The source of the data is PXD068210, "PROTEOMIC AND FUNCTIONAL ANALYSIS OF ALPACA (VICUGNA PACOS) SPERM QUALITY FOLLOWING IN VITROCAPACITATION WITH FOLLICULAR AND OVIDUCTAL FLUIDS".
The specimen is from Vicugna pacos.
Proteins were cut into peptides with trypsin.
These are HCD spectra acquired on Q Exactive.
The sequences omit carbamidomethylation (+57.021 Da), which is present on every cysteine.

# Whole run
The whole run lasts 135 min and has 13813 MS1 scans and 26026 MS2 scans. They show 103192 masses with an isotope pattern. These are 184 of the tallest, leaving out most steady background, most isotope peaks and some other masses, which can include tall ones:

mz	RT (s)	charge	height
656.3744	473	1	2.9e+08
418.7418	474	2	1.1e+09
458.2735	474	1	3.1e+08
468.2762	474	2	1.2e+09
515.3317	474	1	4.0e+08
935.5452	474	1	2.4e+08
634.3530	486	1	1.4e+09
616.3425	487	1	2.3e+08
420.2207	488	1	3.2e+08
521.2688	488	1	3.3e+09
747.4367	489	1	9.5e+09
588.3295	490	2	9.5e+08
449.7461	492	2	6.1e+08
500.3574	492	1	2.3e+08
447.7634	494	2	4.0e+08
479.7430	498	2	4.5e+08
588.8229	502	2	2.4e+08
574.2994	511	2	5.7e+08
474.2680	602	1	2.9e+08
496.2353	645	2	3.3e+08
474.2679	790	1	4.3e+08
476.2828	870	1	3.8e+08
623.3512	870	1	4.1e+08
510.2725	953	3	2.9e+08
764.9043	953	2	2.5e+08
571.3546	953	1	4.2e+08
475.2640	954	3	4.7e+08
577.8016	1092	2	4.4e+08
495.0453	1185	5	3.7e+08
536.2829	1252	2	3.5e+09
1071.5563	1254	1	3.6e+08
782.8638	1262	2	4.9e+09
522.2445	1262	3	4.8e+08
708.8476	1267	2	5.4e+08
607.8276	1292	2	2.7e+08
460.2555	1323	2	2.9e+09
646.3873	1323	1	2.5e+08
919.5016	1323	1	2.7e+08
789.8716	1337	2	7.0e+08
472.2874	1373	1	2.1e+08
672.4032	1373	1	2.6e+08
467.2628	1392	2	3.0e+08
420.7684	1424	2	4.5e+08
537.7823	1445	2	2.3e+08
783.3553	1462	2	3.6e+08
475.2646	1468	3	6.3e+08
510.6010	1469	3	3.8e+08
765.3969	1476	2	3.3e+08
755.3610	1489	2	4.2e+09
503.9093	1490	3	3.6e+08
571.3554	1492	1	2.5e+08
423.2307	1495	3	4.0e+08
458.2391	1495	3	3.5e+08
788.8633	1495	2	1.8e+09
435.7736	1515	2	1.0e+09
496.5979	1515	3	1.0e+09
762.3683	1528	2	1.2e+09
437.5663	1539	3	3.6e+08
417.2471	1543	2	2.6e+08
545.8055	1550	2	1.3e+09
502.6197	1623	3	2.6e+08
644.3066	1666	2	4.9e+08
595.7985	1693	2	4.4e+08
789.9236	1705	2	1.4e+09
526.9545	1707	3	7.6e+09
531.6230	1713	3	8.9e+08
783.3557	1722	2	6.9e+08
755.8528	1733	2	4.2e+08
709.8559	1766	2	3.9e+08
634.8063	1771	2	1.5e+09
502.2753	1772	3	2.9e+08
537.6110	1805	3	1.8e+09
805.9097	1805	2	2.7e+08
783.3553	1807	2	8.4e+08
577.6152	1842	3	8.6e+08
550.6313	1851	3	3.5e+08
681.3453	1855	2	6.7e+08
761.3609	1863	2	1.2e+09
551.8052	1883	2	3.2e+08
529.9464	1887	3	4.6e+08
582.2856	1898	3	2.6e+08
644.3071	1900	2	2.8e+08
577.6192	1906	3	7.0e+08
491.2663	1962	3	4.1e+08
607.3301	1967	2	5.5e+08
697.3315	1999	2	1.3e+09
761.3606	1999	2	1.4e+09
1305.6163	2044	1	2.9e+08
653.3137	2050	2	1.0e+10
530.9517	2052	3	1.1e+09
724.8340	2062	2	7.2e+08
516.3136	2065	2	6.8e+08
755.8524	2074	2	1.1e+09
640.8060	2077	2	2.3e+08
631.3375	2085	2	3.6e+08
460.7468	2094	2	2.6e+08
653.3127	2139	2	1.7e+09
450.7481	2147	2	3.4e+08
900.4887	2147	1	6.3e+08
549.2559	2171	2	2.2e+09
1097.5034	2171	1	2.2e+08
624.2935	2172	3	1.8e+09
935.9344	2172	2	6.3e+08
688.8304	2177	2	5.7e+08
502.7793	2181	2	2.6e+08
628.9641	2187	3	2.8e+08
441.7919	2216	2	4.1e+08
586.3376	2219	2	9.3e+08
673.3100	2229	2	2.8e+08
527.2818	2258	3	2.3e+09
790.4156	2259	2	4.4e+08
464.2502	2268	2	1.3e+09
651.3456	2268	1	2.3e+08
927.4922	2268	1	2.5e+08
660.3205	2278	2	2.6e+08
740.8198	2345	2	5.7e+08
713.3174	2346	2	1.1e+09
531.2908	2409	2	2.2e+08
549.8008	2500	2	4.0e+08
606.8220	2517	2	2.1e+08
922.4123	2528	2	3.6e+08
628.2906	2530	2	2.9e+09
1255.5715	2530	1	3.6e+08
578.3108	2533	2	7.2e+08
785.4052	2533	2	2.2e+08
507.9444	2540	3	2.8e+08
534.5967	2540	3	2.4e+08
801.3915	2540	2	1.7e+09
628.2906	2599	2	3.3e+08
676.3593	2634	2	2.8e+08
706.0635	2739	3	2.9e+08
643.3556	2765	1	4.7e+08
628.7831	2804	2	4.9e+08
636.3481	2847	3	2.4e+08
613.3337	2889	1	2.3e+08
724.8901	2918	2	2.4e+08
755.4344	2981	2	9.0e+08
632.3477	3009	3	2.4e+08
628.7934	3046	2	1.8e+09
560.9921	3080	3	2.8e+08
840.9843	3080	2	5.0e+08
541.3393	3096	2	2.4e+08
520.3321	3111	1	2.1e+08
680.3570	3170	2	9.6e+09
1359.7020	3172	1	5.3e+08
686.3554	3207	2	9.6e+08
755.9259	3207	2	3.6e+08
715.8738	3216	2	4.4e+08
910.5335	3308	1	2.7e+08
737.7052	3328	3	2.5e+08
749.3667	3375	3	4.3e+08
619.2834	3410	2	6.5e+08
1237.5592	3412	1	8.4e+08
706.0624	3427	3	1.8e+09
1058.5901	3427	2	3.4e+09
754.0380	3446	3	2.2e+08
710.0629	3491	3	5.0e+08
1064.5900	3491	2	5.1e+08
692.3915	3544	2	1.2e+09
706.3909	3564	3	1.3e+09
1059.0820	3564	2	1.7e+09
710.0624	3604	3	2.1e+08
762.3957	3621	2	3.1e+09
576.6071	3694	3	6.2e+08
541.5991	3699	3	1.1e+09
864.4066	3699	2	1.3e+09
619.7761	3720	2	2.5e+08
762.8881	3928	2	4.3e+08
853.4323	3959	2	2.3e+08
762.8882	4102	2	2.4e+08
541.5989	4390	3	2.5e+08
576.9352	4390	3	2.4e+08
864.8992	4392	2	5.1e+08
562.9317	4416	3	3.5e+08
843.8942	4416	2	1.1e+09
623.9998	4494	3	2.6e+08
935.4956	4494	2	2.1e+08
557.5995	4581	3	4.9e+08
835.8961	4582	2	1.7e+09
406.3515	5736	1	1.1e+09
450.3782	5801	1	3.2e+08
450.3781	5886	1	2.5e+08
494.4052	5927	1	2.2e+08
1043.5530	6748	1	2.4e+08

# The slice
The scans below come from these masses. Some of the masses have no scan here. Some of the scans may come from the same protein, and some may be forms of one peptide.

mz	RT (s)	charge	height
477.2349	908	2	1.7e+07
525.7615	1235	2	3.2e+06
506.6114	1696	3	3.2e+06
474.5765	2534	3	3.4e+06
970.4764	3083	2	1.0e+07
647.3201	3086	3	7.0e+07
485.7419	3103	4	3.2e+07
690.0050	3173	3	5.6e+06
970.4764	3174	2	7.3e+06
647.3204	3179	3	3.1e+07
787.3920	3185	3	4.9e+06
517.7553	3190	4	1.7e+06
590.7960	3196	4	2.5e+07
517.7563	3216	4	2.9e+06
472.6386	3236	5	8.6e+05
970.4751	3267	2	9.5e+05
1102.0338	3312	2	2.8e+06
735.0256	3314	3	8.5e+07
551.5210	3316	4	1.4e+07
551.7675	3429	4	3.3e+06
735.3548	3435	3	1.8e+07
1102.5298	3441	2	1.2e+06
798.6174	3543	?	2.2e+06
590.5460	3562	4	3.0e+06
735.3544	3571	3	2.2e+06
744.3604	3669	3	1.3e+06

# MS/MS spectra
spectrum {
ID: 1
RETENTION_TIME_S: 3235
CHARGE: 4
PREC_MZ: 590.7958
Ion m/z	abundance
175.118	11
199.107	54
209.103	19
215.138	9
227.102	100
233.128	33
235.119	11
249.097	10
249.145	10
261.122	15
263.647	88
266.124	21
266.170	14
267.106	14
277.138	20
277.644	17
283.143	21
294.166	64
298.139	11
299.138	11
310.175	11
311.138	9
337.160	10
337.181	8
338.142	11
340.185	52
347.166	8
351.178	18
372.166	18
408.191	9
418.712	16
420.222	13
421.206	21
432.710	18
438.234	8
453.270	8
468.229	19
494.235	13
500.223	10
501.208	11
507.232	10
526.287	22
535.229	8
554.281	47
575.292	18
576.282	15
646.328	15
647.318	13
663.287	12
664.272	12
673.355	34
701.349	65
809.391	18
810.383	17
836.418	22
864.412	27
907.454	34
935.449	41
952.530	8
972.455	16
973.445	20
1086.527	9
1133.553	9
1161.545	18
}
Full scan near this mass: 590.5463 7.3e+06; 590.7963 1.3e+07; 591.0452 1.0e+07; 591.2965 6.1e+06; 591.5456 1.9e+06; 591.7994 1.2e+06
Sequence: RHPYFYAPELLYYAHQYK isolated at M+1, probability 0.90
Source protein: Albumin (ALB, A0A6I9IHM8)
Annotation:
a2: 266.170
b2-NH3: 277.138
b4++: 277.644
b2: 294.166
internal APE: 298.139
y2: 310.175
internal AHQ: 337.160
internal PEL: 340.185
b5++: 351.178
internal YAH: 372.166
internal PYF: 408.191
y3-H2O: 420.222
y3-NH3: 421.206
b6++: 432.710
y3: 438.234
internal PELL: 453.270
b7++: 468.229
internal YAHQ: 500.223
a4: 526.287
internal YYAH: 535.229
b4: 554.281
y4: 575.292
y5: 646.328
a5: 673.355
b5: 701.349
y6: 809.391
a6: 836.418
b6: 864.412
a7: 907.454
b7: 935.449
y7: 972.455
a9: 1133.553
b9: 1161.545

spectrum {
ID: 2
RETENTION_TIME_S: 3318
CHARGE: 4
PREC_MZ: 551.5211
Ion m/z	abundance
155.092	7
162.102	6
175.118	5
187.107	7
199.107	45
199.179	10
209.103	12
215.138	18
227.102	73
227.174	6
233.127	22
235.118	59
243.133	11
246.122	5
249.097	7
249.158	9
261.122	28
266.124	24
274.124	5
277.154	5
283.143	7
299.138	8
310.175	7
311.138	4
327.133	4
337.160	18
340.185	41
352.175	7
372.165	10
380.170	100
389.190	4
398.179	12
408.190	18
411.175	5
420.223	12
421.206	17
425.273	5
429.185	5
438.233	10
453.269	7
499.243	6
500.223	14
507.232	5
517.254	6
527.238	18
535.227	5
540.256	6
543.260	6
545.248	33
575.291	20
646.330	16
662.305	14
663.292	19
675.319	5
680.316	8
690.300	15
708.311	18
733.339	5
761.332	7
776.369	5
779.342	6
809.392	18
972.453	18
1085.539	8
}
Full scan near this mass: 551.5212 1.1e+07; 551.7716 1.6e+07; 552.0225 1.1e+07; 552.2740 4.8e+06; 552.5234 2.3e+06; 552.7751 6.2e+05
Sequence: HPYFYAPELLYYAHQYK, probability 0.99
Source protein: Albumin (ALB, A0A6I9IHM8)
Annotation:
internal PE-CO: 199.107
internal LL-CO: 199.179
internal AH: 209.103
internal EL-CO: 215.138
internal PE: 227.102
internal LL: 227.174
internal PY-CO: 233.127
b2: 235.118
internal EL: 243.133
internal LY-CO: 249.158
internal PY: 261.122
internal HQ: 266.124
internal LY: 277.154
internal YF-CO: 283.143
internal YY-CO: 299.138
y2: 310.175
internal YF: 311.138
internal YY: 327.133
internal AHQ: 337.160
internal PEL: 340.185
internal YAH: 372.165
b3-H2O: 380.170
b3: 398.179
internal PYF: 408.190
y3-H2O: 420.223
y3-NH3: 421.206
internal HQY: 429.185
y3: 438.233
internal PELL: 453.269
internal YAHQ: 500.223
a4: 517.254
b4-H2O: 527.238
internal YYAH: 535.227
b4: 545.248
y4: 575.291
y5: 646.330
a5: 680.316
b5-H2O: 690.300
b5: 708.311
b6-H2O: 761.332
b6: 779.342
y6: 809.392
y7: 972.453
y8: 1085.539

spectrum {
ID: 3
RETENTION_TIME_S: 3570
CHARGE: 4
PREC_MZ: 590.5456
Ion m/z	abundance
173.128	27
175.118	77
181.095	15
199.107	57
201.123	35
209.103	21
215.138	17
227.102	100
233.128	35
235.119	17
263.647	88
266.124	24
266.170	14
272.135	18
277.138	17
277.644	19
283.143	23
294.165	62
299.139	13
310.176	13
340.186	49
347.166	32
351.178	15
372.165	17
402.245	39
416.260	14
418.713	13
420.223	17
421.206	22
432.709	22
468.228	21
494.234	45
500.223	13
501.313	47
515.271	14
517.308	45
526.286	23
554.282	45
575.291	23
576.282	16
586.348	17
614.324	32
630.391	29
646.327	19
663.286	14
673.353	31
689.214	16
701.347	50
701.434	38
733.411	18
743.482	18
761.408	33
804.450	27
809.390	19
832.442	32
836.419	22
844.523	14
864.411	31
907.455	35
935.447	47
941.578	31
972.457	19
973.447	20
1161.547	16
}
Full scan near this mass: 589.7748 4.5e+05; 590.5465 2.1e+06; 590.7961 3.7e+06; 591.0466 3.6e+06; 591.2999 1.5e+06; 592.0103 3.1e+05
Relative to scan 2, the neutral mass is about 156.10 Da heavier. Recurring here: that scan's y2, y4, y5, y6 and y7. Shifted by that mass: that scan's b3 to 554.282 (b4 here), b4 to 701.347 (b5 here), b5 to 864.411 (b6 here), b6 to 935.447 (b7 here).
Sequence: RHPYFYAPELLYYAHQYK, probability 0.99
Source protein: Albumin (ALB, A0A6I9IHM8)
Annotation:
a2: 266.170
b2-NH3: 277.138
b4++: 277.644
b2: 294.165
y2: 310.176
internal PEL: 340.186
b5++: 351.178
internal YAH: 372.165
y3-H2O: 420.223
y3-NH3: 421.206
b6++: 432.709
b7++: 468.228
internal YAHQ: 500.223
a4: 526.286
b4: 554.282
y4: 575.291
y5: 646.327
a5: 673.353
b5: 701.347
y6: 809.390
a6: 836.419
b6: 864.411
a7: 907.455
b7: 935.447
y7: 972.457
b9: 1161.547

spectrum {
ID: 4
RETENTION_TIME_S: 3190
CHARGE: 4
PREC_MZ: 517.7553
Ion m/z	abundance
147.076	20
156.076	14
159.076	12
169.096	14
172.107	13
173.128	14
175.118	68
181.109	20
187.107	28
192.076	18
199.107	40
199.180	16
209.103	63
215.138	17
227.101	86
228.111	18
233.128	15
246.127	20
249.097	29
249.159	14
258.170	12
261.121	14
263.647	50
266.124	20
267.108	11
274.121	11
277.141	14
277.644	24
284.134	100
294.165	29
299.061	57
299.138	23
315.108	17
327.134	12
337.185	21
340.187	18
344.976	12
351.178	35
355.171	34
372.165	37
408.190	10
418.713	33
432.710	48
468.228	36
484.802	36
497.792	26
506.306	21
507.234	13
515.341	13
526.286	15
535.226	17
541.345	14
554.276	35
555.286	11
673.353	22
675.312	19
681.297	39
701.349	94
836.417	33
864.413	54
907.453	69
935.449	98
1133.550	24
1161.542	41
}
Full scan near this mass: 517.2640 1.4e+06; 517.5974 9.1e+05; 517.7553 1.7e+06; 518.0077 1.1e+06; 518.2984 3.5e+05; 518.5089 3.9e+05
Relative to scan 3, this peptide measures about 291.16 Da lighter. Shared peaks include that scan's b4++, b5, b5++, b6, b6++, b7, b7++ and b9. Moved by the same mass: that scan's y4 to 284.134 (y2 here), y5 to 355.171 (y3 here), y7 to 681.297 (y5 here).
Sequence: RHPYFYAPELLYYAHQ, probability 0.99
Source protein: Albumin (ALB, A0A6I9IHM8)
Annotation:
y1: 147.076
internal AP: 169.096
internal AH-CO: 181.109
b3-H2O++: 187.107
internal PE-CO: 199.107
internal AH: 209.103
internal PE: 227.101
internal PY-CO: 233.128
internal PY: 261.121
y2-H2O: 266.124
y2-NH3: 267.108
b2-NH3: 277.141
b4++: 277.644
y2: 284.134
b2: 294.165
internal YY-CO: 299.138
internal YY: 327.134
internal PEL: 340.187
b5++: 351.178
y3: 355.171
internal YAH: 372.165
internal PYF: 408.190
b6++: 432.710
b7++: 468.228
a4: 526.286
internal YYAH: 535.226
b4: 554.276
a5: 673.353
y5: 681.297
b5: 701.349
a6: 836.417
b6: 864.413
a7: 907.453
b7: 935.449
y9: 1133.550
b9: 1161.542

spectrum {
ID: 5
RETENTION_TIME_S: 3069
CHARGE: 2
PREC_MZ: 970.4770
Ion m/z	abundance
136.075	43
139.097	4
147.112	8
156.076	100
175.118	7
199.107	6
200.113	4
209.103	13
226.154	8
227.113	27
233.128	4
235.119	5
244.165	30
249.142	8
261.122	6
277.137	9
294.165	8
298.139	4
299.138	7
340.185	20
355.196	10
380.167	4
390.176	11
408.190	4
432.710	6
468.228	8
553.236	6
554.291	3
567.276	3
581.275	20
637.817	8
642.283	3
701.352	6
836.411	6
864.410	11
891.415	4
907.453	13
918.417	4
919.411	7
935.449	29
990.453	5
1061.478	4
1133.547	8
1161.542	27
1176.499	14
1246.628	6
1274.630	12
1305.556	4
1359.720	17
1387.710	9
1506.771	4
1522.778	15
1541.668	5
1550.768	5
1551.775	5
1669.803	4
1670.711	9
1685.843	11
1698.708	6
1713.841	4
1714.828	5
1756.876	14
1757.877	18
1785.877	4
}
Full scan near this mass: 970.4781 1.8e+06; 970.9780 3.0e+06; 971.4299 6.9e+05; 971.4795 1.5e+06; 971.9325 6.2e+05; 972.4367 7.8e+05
Against scan 4, this peptide measures about 128.05 Da lighter. The peaks in common include that scan's b2, b5, b6, b7, b7++ and b9. Shifted by that mass: scan 4's y2 to 156.076 (y1 here), y3 to 227.113 (y2 here), y5 to 553.236 (y4 here).
Sequence: RHPYFYAPELLYYAH, probability 0.99
Source protein: Albumin (ALB, A0A6I9IHM8)
Annotation:
imm Y: 136.075
y1: 156.076
y2-H2O: 209.103
y2: 227.113
internal PY-CO: 233.128
internal HP: 235.119
internal PY: 261.122
b2-NH3: 277.137
b2: 294.165
internal APE: 298.139
internal PEL: 340.185
y3: 390.176
internal PYF: 408.190
b7++: 468.228
y4: 553.236
b9++: 581.275
b10++: 637.817
b5: 701.352
a6: 836.411
b6: 864.410
a7: 907.453
b7-NH3: 918.417
b7: 935.449
a9: 1133.547
b9: 1161.542
a10: 1246.628
b10: 1274.630
a11: 1359.720
b11: 1387.710
a12: 1522.778
b12: 1550.768
b12 isotope: 1551.775
a13: 1685.843
b13: 1713.841

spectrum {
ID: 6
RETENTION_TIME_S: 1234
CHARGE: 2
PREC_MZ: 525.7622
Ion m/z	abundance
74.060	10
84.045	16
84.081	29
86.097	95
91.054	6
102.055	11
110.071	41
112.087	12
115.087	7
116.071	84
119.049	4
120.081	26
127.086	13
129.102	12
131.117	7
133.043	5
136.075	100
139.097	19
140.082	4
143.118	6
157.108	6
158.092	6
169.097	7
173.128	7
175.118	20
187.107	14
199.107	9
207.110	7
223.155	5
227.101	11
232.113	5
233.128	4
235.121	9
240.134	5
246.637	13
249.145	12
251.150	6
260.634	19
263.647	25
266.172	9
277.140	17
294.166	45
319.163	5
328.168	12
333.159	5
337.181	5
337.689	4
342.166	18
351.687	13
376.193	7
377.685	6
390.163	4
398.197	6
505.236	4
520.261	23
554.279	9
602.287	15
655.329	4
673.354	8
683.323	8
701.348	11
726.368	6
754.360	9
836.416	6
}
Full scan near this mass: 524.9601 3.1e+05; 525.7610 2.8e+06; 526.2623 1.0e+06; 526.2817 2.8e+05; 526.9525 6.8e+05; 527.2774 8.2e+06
Compared with scan 4, this peptide measures about 1017.48 Da lighter. The peaks in common include that scan's b2, b4 and b5. Shifted by that mass: scan 4's y9 to 116.071 (y1 here).
Sequence: RHPYFYAP, probability 0.98
Source protein: Albumin (ALB, A0A6I9IHM8)
Annotation:
imm H: 110.071
imm R-NH3: 112.087
y1: 116.071
imm F: 120.081
imm Y: 136.075
y2-H2O: 169.097
y2: 187.107
a2: 266.172
b2-NH3: 277.140
b2: 294.166
b4: 554.279
a5: 673.354
b5: 701.348

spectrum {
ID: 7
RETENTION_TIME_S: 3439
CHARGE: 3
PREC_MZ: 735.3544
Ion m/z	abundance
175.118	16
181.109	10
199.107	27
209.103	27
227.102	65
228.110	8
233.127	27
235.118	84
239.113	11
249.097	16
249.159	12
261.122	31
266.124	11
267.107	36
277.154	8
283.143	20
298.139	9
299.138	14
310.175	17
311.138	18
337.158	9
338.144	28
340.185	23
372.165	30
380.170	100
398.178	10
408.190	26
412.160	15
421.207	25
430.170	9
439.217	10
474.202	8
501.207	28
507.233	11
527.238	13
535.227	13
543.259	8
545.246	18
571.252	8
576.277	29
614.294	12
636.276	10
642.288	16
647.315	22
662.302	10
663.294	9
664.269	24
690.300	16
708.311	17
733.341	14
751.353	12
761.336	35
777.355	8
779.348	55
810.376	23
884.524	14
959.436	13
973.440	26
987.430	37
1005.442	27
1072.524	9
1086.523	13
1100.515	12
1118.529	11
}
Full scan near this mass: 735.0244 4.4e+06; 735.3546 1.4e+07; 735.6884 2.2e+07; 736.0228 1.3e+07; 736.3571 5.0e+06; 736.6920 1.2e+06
Against scan 2, the neutral mass is about 0.99 Da heavier. Recurring here: that scan's b2, b3, b4, b5, b6 and y2. Moved by the same mass: that scan's y3 to 439.217, y4 to 576.277, y5 to 647.315, y6 to 810.376, y7 to 973.440.
Sequence: HPYFYAPELLYYAHQ(deam)YK, probability 0.98
Source protein: Albumin (ALB, A0A6I9IHM8)
Annotation:
internal AH-CO: 181.109
internal PE-CO: 199.107
internal AH: 209.103
internal PE: 227.102
internal PY-CO: 233.127
b2: 235.118
internal HQ(deam)-CO: 239.113
internal LY-CO: 249.159
internal PY: 261.122
internal HQ(deam): 267.107
internal LY: 277.154
internal YF-CO: 283.143
internal APE: 298.139
y2: 310.175
internal YF: 311.138
internal AHQ(deam): 338.144
internal PEL: 340.185
internal YAH: 372.165
b3-H2O: 380.170
b3: 398.178
internal PYF: 408.190
y3-H2O: 421.207
internal HQ(deam)Y: 430.170
y3: 439.217
internal YFY: 474.202
internal YAHQ(deam): 501.207
b4-H2O: 527.238
internal YYAH: 535.227
b4: 545.246
internal PYFY: 571.252
y4: 576.277
internal PYFYA: 642.288
y5: 647.315
b5-H2O: 690.300
b5: 708.311
a6: 751.353
b6-H2O: 761.336
b6: 779.348
y6: 810.376
y7: 973.440
b8-H2O: 987.430
b8: 1005.442
y8: 1086.523
b9-H2O: 1100.515
b9: 1118.529

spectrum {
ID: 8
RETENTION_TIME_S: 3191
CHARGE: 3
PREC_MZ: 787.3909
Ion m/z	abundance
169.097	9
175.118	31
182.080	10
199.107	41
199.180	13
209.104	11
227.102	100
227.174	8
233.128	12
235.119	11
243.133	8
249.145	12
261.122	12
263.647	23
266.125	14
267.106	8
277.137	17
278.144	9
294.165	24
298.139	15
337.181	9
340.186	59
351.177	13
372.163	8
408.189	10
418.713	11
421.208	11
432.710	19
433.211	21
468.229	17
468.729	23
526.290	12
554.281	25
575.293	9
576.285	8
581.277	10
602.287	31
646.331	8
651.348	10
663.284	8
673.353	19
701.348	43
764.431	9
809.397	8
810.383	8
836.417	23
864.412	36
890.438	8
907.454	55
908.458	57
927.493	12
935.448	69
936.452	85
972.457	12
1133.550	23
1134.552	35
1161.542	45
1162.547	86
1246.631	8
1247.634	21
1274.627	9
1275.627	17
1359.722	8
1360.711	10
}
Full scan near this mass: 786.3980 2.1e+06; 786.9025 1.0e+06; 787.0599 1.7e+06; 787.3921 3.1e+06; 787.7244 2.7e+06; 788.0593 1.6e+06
Sequence: RHPYFYAPELLYYAHQYK isolated at M+1, probability 0.90
Source protein: Albumin (ALB, A0A6I9IHM8)
Annotation:
b2-NH3: 277.137
b2: 294.165
internal APE: 298.139
internal PEL: 340.186
b5++: 351.177
internal YAH: 372.163
internal PYF: 408.189
y3-NH3: 421.208
b6++: 432.710
b6++ isotope: 433.211
b7++: 468.229
b7++ isotope: 468.729
a4: 526.290
b4: 554.281
y4: 575.293
b9++: 581.277
y5: 646.331
a5: 673.353
b5: 701.348
y6: 809.397
a6: 836.417
b6: 864.412
a7: 907.454
a7 isotope: 908.458
b7: 935.448
b7 isotope: 936.452
y7: 972.457
a9: 1133.550
a9 isotope: 1134.552
b9: 1161.542
b9 isotope: 1162.547
a10: 1246.631
a10 isotope: 1247.634
b10: 1274.627
b10 isotope: 1275.627

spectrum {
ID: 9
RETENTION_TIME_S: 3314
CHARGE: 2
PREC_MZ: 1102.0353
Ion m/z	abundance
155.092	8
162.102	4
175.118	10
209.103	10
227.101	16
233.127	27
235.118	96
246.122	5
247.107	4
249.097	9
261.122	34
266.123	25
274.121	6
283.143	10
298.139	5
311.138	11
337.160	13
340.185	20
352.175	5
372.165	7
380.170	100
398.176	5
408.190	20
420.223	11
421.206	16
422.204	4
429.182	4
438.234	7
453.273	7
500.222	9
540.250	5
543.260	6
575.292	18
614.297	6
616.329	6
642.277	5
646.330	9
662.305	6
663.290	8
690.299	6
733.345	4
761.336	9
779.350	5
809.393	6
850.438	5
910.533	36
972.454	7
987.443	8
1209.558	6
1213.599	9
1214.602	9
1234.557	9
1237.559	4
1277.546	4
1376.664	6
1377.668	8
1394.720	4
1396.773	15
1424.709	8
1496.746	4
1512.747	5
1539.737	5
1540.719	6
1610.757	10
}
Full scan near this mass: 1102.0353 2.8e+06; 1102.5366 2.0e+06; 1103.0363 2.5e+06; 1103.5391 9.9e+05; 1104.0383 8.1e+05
Same neutral mass as scan 2, in a different charge state and at about the same time. The peaks in common include scan 2's b2, b6, y3, y4, y5, y6 and y7.
Sequence: HPYFYAPELLYYAHQYK, probability 0.99
Source protein: Albumin (ALB, A0A6I9IHM8)
Annotation:
internal AH: 209.103
internal PE: 227.101
internal PY-CO: 233.127
b2: 235.118
internal PY: 261.122
internal HQ: 266.123
internal YF-CO: 283.143
internal APE: 298.139
internal YF: 311.138
internal AHQ: 337.160
internal PEL: 340.185
internal YAH: 372.165
b3-H2O: 380.170
internal PYF: 408.190
y3-H2O: 420.223
y3-NH3: 421.206
y3: 438.234
internal PELL: 453.273
internal YAHQ: 500.222
y4: 575.292
internal PELLY: 616.329
y5: 646.330
b5-H2O: 690.299
b6-H2O: 761.336
b6: 779.350
y6: 809.393
y7: 972.454
b10-H2O: 1213.599
b10-H2O isotope: 1214.602
b11-H2O: 1376.664
b11-H2O isotope: 1377.668
y11: 1424.709
b12-H2O: 1539.737
b13-H2O: 1610.757

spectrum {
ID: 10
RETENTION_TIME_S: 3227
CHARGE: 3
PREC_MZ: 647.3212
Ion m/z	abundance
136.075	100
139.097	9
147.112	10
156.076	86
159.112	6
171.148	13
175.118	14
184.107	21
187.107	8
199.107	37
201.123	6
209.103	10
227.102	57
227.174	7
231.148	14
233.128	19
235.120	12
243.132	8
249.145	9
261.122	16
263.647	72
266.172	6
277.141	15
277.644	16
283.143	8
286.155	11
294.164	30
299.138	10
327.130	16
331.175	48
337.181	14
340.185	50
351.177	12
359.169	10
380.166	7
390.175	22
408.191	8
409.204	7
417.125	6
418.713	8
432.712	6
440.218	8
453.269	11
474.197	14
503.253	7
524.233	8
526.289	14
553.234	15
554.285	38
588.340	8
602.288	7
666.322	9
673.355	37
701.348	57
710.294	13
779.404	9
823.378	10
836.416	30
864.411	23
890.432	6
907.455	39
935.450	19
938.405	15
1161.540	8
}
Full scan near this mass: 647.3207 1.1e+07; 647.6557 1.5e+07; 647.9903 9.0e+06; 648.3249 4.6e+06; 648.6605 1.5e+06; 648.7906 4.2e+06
Same neutral mass as scan 5, in a different charge state, but 3 min later. Recurring here: that scan's b2, b5, b6, b7, b9, y1, y3 and y4.
Sequence: RHPYFYAPELLYYAH, probability 0.99
Source protein: Albumin (ALB, A0A6I9IHM8)
Annotation:
imm Y: 136.075
y1: 156.076
b3-H2O++: 187.107
y2-H2O: 209.103
a2: 266.172
b2-NH3: 277.141
b4++: 277.644
b2: 294.164
internal PEL: 340.185
b5++: 351.177
y3: 390.175
internal PYF: 408.191
b6++: 432.712
internal LYY: 440.218
internal PELL: 453.269
internal YFY: 474.197
y8++: 503.253
a4: 526.289
y4: 553.234
b4: 554.285
y5: 666.322
a5: 673.355
b5: 701.348
y6: 779.404
a6: 836.416
b6: 864.411
y7-H2O: 890.432
a7: 907.455
b7: 935.450
b9: 1161.540

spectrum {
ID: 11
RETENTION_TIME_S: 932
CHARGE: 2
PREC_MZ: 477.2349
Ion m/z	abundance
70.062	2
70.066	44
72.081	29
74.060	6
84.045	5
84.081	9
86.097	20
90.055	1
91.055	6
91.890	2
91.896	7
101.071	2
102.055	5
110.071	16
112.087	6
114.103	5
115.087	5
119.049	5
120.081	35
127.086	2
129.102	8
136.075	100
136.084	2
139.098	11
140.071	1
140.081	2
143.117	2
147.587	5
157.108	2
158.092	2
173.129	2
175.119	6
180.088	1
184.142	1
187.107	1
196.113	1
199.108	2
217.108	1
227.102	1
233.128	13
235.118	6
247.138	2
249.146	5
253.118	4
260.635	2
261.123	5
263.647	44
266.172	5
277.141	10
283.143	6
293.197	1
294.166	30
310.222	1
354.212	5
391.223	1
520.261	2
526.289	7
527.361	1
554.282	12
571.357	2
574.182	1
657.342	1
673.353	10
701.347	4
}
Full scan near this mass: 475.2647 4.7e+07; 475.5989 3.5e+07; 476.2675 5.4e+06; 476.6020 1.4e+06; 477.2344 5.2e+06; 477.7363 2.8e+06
Sequence: RHPYFYA, probability 0.45
Source protein: Albumin (ALB, A0A6I9IHM8), if the peptide is right
Annotation:
imm P: 70.066
y1: 90.055
imm H: 110.071
imm R-NH3: 112.087
imm F: 120.081
imm Y: 136.075
internal PY-CO: 233.128
internal HP: 235.118
y2: 253.118
internal PY: 261.123
a2: 266.172
b2-NH3: 277.141
b2: 294.166
b3: 391.223
a4: 526.289
b4: 554.282
a5: 673.353
b5: 701.347

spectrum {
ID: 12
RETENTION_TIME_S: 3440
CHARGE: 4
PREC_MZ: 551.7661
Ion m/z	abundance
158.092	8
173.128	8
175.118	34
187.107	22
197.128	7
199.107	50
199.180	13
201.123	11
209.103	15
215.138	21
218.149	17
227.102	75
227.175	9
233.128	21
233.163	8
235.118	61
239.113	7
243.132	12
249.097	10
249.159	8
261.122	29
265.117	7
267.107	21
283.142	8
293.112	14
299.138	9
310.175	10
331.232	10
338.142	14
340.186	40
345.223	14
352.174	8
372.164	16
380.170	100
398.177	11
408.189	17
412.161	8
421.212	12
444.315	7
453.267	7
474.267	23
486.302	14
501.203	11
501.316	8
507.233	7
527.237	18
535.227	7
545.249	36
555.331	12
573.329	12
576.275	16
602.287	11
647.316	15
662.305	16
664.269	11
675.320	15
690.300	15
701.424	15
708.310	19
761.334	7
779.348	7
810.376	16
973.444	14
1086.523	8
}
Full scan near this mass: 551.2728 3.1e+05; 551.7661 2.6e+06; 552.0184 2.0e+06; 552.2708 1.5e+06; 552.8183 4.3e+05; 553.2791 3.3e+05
The same neutral mass as scan 7, at another charge and at about the same time. Shared peaks include that scan's b5, b6, y2, y4, y5, y6, y7 and y8.
Sequence: HPYFYAPELLYYAHQ(deam)YK, probability 0.98
Source protein: Albumin (ALB, A0A6I9IHM8)
Annotation:
b2: 235.118
y2: 310.175
internal AHQ(deam): 338.142
internal PEL: 340.186
internal YAH: 372.164
b3-H2O: 380.170
b3: 398.177
internal PYF: 408.189
internal PELL: 453.267
b4-H2O: 527.237
internal YYAH: 535.227
b4: 545.249
y4: 576.275
y5: 647.316
b5-H2O: 690.300
b5: 708.310
b6-H2O: 761.334
b6: 779.348
y6: 810.376
y7: 973.444
y8: 1086.523

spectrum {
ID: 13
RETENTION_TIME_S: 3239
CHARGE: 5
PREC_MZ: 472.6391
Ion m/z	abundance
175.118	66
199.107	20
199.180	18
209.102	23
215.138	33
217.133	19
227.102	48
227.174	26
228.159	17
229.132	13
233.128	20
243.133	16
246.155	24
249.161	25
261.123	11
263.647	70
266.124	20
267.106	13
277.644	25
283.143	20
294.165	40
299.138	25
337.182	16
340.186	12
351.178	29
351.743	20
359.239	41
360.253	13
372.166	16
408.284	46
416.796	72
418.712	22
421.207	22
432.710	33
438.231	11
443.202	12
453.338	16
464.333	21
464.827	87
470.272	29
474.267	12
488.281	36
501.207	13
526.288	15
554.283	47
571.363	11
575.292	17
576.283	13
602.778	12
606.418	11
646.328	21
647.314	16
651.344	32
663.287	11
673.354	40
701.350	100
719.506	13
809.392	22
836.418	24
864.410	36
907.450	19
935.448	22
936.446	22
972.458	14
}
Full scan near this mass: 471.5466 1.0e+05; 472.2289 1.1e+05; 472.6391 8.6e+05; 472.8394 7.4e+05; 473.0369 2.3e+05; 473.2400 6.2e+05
Same neutral mass as scan 3, at another charge, but 6 min earlier. Shared peaks include scan 3's b5++, b6, b6++, b7, y4, y5, y6 and y7.
Sequence: RHPYFYAPELLYYAHQYK, probability 0.99
Source protein: Albumin (ALB, A0A6I9IHM8)
Annotation:
b4++: 277.644
b2: 294.165
internal PEL: 340.186
b5++: 351.178
internal YAH: 372.166
y3-NH3: 421.207
b6++: 432.710
y3: 438.231
a4: 526.288
b4: 554.283
y4: 575.292
y5: 646.328
a5: 673.354
b5: 701.350
y6: 809.392
a6: 836.418
b6: 864.410
a7: 907.450
b7: 935.448
b7 isotope: 936.446
y7: 972.458

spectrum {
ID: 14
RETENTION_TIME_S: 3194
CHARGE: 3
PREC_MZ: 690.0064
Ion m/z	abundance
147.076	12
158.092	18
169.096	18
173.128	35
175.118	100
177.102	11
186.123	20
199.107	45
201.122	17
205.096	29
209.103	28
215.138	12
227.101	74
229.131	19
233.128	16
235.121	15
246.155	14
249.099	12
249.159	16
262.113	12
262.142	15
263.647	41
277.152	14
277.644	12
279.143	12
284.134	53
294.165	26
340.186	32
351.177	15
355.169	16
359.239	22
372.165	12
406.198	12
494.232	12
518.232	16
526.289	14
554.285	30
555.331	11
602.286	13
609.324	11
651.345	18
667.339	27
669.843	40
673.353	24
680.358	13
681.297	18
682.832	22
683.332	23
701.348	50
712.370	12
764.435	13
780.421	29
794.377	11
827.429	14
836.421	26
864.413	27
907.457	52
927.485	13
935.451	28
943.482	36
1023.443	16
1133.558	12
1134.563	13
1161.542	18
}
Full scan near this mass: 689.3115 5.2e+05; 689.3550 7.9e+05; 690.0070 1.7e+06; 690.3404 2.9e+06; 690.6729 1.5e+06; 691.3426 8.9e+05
The same neutral mass as scan 4, at another charge and at about the same time. Shared peaks include scan 4's b6, b7, b9, y1, y2, y3, y5 and y9.
Sequence: RHPYFYAPELLYYAHQ, probability 0.99
Source protein: Albumin (ALB, A0A6I9IHM8)
Annotation:
y1: 147.076
b4++: 277.644
y2: 284.134
b2: 294.165
internal PEL: 340.186
b5++: 351.177
y3: 355.169
internal YAH: 372.165
y4: 518.232
a4: 526.289
b4: 554.285
a5: 673.353
y5: 681.297
b5-H2O: 683.332
b5: 701.348
y6: 794.377
a6: 836.421
b6: 864.413
y7: 907.457
b7: 935.451
y9: 1133.558
y9 isotope: 1134.563
b9: 1161.542

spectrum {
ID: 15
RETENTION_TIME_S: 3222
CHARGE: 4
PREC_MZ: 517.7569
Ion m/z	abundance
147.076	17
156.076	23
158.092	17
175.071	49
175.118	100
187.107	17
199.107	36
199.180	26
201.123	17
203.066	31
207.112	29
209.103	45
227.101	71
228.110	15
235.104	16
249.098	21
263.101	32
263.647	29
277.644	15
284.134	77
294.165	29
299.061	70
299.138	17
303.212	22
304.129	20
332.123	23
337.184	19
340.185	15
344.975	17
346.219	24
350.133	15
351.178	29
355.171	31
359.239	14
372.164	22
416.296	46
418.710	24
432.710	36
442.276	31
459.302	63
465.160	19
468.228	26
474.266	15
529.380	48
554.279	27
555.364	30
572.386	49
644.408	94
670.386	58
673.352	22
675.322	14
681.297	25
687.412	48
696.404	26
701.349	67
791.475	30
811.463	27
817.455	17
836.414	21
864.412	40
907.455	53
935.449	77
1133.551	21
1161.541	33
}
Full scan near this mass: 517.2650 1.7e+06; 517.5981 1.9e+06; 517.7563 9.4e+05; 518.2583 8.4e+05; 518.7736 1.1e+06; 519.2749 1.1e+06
Same neutral mass as scan 14, at another charge and at about the same time. Recurring here: that scan's b7, b9, y1, y2, y3, y5, y7 and y9.
Sequence: RHPYFYAPELLYYAHQ, probability 0.99
Source protein: Albumin (ALB, A0A6I9IHM8)
Annotation:
y1: 147.076
b3-H2O++: 187.107
b4++: 277.644
y2: 284.134
b2: 294.165
internal PEL: 340.185
b5++: 351.178
y3: 355.171
internal YAH: 372.164
b6++: 432.710
b7++: 468.228
b4: 554.279
a5: 673.352
y11-H2O++: 675.322
y5: 681.297
b5: 701.349
a6: 836.414
b6: 864.412
y7: 907.455
b7: 935.449
y9: 1133.551
b9: 1161.541

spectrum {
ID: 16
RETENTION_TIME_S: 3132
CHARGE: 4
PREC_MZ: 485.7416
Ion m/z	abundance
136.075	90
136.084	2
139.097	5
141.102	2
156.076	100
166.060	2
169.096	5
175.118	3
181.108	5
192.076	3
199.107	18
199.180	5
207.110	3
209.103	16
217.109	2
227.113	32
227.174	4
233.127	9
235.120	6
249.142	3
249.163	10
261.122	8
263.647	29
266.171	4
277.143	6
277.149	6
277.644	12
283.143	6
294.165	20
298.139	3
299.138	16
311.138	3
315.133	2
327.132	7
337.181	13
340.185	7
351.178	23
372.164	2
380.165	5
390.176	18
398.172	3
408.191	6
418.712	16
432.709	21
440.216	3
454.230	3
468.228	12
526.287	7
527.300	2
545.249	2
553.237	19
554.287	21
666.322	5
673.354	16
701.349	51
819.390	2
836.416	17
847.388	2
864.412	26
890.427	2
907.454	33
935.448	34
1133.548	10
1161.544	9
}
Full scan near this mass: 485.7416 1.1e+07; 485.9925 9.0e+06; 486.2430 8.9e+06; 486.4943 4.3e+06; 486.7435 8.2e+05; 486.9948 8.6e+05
Same neutral mass as scan 5, at another charge. Recurring here: that scan's b6, b7, b7++, b9, y1, y2, y3 and y4.
Sequence: RHPYFYAPELLYYAH, probability 0.99
Source protein: Albumin (ALB, A0A6I9IHM8)
Annotation:
imm Y: 136.075
internal AP-CO: 141.102
y1: 156.076
internal AP: 169.096
internal LL-CO: 199.180
y2-H2O: 209.103
y2: 227.113
internal LL: 227.174
internal PY-CO: 233.127
internal HP: 235.120
internal PY: 261.122
a2: 266.171
b2-NH3: 277.143
b4++: 277.644
internal YF-CO: 283.143
b2: 294.165
internal APE: 298.139
internal YY-CO: 299.138
internal YF: 311.138
internal YY: 327.132
internal PEL: 340.185
b5++: 351.178
y3-H2O: 372.164
y3: 390.176
internal YYA: 398.172
internal PYF: 408.191
b6++: 432.709
internal LYY: 440.216
b7++: 468.228
a4: 526.287
internal HPYF: 545.249
y4: 553.237
b4: 554.287
y5: 666.322
a5: 673.354
b5: 701.349
a6: 836.416
b6-NH3: 847.388
b6: 864.412
a7: 907.454
b7: 935.448
a9: 1133.548
b9: 1161.544

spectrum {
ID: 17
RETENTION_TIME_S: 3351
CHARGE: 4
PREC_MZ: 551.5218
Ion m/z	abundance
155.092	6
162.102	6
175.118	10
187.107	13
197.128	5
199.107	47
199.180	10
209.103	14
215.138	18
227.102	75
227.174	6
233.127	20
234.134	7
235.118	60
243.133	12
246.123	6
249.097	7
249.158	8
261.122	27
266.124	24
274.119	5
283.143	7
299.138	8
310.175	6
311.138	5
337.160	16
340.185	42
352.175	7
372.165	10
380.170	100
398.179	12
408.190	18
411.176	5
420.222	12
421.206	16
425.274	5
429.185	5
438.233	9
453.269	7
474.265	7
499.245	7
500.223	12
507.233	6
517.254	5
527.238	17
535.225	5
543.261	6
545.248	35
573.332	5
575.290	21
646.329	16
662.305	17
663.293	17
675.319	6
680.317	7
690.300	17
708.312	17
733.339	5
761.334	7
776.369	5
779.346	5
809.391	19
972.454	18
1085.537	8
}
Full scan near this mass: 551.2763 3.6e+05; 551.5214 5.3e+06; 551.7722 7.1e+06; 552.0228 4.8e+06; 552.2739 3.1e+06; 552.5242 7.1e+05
The same neutral mass as scan 9, in a different charge state. Recurring here: that scan's b2, b6, y3, y4, y5, y6 and y7.
Sequence: HPYFYAPELLYYAHQYK, probability 0.99
Source protein: Albumin (ALB, A0A6I9IHM8)
Annotation:
b2: 235.118
y2: 310.175
internal AHQ: 337.160
internal PEL: 340.185
internal YAH: 372.165
b3-H2O: 380.170
b3: 398.179
internal PYF: 408.190
y3-H2O: 420.222
y3-NH3: 421.206
internal HQY: 429.185
y3: 438.233
internal PELL: 453.269
internal YAHQ: 500.223
a4: 517.254
b4-H2O: 527.238
internal YYAH: 535.225
b4: 545.248
y4: 575.290
y5: 646.329
a5: 680.317
b5-H2O: 690.300
b5: 708.312
b6-H2O: 761.334
b6: 779.346
y6: 809.391
y7: 972.454
y8: 1085.537

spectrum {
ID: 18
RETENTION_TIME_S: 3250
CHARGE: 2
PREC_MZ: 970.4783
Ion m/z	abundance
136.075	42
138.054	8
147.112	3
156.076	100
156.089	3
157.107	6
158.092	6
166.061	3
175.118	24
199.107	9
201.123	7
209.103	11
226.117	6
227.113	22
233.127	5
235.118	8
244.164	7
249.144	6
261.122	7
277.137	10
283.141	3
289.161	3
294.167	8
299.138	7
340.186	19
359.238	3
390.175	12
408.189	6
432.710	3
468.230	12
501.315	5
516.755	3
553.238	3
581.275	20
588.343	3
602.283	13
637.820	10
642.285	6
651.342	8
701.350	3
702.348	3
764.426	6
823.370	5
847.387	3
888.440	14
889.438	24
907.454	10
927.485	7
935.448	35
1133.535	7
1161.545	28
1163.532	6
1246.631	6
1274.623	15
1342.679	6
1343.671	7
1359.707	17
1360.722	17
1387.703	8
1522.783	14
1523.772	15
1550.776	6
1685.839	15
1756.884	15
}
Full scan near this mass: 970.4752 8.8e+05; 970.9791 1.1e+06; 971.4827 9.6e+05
The same neutral mass as scan 10, at another charge and at about the same time. Recurring here: that scan's b2, b5, b7, b9, y1, y3 and y4.
Sequence: RHPYFYAPELLYYAH, probability 0.99
Source protein: Albumin (ALB, A0A6I9IHM8)
Annotation:
imm Y: 136.075
y1: 156.076
y2-H2O: 209.103
y2: 227.113
internal PY-CO: 233.127
internal HP: 235.118
internal PY: 261.122
b2-NH3: 277.137
b2: 294.167
internal PEL: 340.186
y3: 390.175
internal PYF: 408.189
b7++: 468.230
b8++: 516.755
y4: 553.238
b9++: 581.275
b10++: 637.820
b5: 701.350
b6-NH3: 847.387
a7: 907.454
b7: 935.448
b9: 1161.545
a10: 1246.631
b10: 1274.623
a11: 1359.707
a11 isotope: 1360.722
b11: 1387.703
a12: 1522.783
b12: 1550.776

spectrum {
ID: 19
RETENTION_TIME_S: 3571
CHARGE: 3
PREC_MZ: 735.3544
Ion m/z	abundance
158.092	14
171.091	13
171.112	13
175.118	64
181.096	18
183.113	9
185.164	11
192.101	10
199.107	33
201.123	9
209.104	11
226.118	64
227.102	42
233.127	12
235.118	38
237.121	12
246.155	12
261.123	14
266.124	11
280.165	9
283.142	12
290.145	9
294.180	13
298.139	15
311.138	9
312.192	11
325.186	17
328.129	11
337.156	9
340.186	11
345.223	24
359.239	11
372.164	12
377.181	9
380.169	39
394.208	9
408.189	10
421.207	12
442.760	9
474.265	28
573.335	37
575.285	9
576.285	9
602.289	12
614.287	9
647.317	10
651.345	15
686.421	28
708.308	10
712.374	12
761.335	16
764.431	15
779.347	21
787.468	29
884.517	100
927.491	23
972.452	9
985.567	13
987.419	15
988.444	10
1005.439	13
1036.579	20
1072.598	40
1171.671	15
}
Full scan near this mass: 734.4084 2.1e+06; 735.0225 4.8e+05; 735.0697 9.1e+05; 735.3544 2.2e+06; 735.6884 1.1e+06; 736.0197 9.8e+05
Sequence: HPYFYAPELLYYAHQ(deam)YK, probability 0.20; HPYFYAPELLYYAHQYK isolated at M+1, probability 0.15
Source protein: Albumin (ALB, A0A6I9IHM8), if the peptide is right
Annotation (top candidate):
b2: 235.118
b3-H2O: 380.169
y3-H2O: 421.207
y4: 576.285
y5: 647.317
b5: 708.308
b6-H2O: 761.335
b6: 779.347
b8-H2O: 987.419
b8: 1005.439

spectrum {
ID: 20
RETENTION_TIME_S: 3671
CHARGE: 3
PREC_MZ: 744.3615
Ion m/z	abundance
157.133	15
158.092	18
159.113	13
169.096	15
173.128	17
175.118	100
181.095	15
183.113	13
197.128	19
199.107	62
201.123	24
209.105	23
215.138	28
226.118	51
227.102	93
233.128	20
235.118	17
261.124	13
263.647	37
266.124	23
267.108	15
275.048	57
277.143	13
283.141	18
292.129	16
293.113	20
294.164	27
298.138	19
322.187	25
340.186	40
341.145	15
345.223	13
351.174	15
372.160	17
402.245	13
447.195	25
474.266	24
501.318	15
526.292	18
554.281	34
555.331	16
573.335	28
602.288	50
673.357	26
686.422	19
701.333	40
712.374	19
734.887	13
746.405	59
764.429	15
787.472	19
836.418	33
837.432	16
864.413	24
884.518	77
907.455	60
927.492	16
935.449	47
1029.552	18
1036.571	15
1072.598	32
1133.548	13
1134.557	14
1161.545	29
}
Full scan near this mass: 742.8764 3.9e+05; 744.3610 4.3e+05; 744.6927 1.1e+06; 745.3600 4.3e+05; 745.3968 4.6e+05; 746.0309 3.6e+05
Against scan 3, this peptide measures about 128.09 Da lighter. Shared peaks include scan 3's b2, b4, b5++, b6, b7 and b9. Shifted by that mass: that scan's y4 to 447.195 (y3 here).
Sequence: RHPYFYAPELLYYAHQY, probability 0.80
Source protein: Albumin (ALB, A0A6I9IHM8), if the peptide is right
Annotation:
b2-NH3: 277.143
y2-H2O: 292.129
y2-NH3: 293.113
b2: 294.164
b5++: 351.174
y3: 447.195
b4: 554.281
a6: 836.418
b6: 864.413
a7: 907.455
b7: 935.449
a9: 1133.548
a9 isotope: 1134.557
b9: 1161.545

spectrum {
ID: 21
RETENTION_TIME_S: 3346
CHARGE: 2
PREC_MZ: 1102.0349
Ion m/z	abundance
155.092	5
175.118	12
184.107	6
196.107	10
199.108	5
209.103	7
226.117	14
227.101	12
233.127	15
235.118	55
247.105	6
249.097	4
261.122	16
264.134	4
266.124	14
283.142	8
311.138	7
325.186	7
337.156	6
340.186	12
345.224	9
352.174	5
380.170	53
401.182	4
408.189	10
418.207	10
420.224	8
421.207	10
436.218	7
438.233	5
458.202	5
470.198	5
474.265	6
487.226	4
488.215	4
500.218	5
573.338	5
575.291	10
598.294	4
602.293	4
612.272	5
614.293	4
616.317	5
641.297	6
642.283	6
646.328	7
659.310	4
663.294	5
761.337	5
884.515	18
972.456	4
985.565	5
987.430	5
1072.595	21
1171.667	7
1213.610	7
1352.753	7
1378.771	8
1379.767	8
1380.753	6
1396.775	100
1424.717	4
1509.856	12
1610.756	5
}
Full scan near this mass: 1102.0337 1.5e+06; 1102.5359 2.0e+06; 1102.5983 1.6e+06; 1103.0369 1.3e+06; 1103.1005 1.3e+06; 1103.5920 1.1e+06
Same neutral mass as scan 2, in a different charge state and at about the same time. The peaks in common include that scan's b2, y3, y4, y5 and y7.
Sequence: HPYFYAPELLYYAHQYK, probability 0.90
Source protein: Albumin (ALB, A0A6I9IHM8)
Annotation:
b2: 235.118
internal PEL: 340.186
b3-H2O: 380.170
internal PYF: 408.189
y3-H2O: 420.224
y3-NH3: 421.207
y3: 438.233
y4: 575.291
y5: 646.328
b6-H2O: 761.337
y7: 972.456
b8-H2O: 987.430
b10-H2O: 1213.610
y11: 1424.717
b13-H2O: 1610.756

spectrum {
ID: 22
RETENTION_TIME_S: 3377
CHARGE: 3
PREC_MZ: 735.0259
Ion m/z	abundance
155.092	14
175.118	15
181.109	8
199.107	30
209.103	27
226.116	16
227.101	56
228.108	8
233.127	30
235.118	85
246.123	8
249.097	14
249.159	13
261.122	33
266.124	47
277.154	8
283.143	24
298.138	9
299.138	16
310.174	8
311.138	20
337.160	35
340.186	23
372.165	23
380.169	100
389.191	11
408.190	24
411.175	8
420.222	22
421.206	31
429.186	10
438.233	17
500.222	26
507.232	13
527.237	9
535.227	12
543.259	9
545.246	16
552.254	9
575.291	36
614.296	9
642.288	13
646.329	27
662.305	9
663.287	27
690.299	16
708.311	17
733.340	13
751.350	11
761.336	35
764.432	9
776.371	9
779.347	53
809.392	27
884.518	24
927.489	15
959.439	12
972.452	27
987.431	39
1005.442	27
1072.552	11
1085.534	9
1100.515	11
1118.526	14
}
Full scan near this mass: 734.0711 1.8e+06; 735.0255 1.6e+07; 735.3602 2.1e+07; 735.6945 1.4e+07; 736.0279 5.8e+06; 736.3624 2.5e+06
The same neutral mass as scan 9, in a different charge state. Shared peaks include scan 9's b2, b6, y3, y4, y5, y6 and y7.
Sequence: HPYFYAPELLYYAHQYK, probability 0.99
Source protein: Albumin (ALB, A0A6I9IHM8)
Annotation:
internal AH-CO: 181.109
internal PE-CO: 199.107
internal AH: 209.103
internal PE: 227.101
internal PY-CO: 233.127
b2: 235.118
internal LY-CO: 249.159
internal PY: 261.122
internal HQ: 266.124
internal LY: 277.154
internal YF-CO: 283.143
internal APE: 298.138
y2: 310.174
internal YF: 311.138
internal AHQ: 337.160
internal PEL: 340.186
internal YAH: 372.165
b3-H2O: 380.169
internal PYF: 408.190
y3-H2O: 420.222
y3-NH3: 421.206
internal HQY: 429.186
y3: 438.233
internal YAHQ: 500.222
b4-H2O: 527.237
internal YYAH: 535.227
b4: 545.246
y4: 575.291
internal PYFYA: 642.288
y5: 646.329
b5-H2O: 690.299
b5: 708.311
a6: 751.350
b6-H2O: 761.336
b6: 779.347
y6: 809.392
y7: 972.452
b8-H2O: 987.431
b8: 1005.442
y8: 1085.534
b9-H2O: 1100.515
b9: 1118.526

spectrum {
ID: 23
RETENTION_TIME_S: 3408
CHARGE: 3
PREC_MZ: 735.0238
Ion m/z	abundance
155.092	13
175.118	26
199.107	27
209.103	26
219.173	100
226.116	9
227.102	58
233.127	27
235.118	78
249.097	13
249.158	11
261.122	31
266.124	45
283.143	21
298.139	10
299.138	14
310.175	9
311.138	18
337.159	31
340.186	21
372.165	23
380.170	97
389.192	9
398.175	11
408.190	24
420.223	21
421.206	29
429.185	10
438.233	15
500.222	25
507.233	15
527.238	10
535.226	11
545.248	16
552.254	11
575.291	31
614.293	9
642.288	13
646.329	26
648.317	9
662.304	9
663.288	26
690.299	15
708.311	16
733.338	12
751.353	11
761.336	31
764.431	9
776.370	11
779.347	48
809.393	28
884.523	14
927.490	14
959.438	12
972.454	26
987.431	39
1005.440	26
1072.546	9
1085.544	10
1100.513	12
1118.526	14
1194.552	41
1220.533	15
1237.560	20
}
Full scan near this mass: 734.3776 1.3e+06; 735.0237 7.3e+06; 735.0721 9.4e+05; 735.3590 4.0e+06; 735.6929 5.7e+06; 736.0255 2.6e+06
Same neutral mass as scan 21, at another charge. Shared peaks include scan 21's b2, y3, y4, y5 and y7.
Sequence: HPYFYAPELLYYAHQYK, probability 0.99
Source protein: Albumin (ALB, A0A6I9IHM8)
Annotation:
b2: 235.118
internal APE: 298.139
y2: 310.175
internal AHQ: 337.159
internal PEL: 340.186
internal YAH: 372.165
b3-H2O: 380.170
internal PYF: 408.190
y3-H2O: 420.223
y3-NH3: 421.206
internal HQY: 429.185
y3: 438.233
internal YAHQ: 500.222
b4-H2O: 527.238
internal YYAH: 535.226
b4: 545.248
y4: 575.291
internal PYFYA: 642.288
y5: 646.329
b5-H2O: 690.299
b5: 708.311
a6: 751.353
b6-H2O: 761.336
b6: 779.347
y6: 809.393
y7: 972.454
b8-H2O: 987.431
b8: 1005.440
y8: 1085.544
b9-H2O: 1100.513
b9: 1118.526

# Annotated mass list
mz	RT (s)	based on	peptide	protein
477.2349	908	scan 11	RHPYFYA (only a guess)	ALB, if the peptide is right
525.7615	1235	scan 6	RHPYFYAP	ALB
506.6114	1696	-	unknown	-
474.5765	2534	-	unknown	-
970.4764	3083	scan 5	RHPYFYAPELLYYAH	ALB
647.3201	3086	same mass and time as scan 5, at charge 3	RHPYFYAPELLYYAH	ALB
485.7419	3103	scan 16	RHPYFYAPELLYYAH	ALB
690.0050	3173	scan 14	RHPYFYAPELLYYAHQ	ALB
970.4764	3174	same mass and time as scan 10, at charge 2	RHPYFYAPELLYYAH	ALB
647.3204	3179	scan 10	RHPYFYAPELLYYAH	ALB
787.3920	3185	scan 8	RHPYFYAPELLYYAHQYK isolated at M+1	ALB
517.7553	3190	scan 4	RHPYFYAPELLYYAHQ	ALB
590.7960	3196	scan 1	RHPYFYAPELLYYAHQYK isolated at M+1	ALB
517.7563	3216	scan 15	RHPYFYAPELLYYAHQ	ALB
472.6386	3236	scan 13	RHPYFYAPELLYYAHQYK	ALB
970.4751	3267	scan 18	RHPYFYAPELLYYAH	ALB
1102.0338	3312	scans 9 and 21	HPYFYAPELLYYAHQYK	ALB
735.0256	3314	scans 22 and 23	HPYFYAPELLYYAHQYK	ALB
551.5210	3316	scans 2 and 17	HPYFYAPELLYYAHQYK	ALB
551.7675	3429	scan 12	HPYFYAPELLYYAHQ(deam)YK	ALB
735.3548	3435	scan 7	HPYFYAPELLYYAHQ(deam)YK	ALB
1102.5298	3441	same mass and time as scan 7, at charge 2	HPYFYAPELLYYAHQ(deam)YK	ALB
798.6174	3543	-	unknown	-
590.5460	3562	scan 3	RHPYFYAPELLYYAHQYK	ALB
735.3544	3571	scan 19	HPYFYAPELLYYAHQ(deam)YK (only a guess)	ALB, if the peptide is right
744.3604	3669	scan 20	RHPYFYAPELLYYAHQY (uncertain)	ALB, if the peptide is right

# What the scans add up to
- Scans 1, 2, 3, 4, 5, 6, 7, 8, 9, 10, 12, 13, 14, 15, 16, 17, 18, 21, 22 and 23: 5 peptides of Albumin (ALB, A0A6I9IHM8). These scans cover residues 168-185 of its 607 residues. Scans 11, 19 and 20 may belong here too.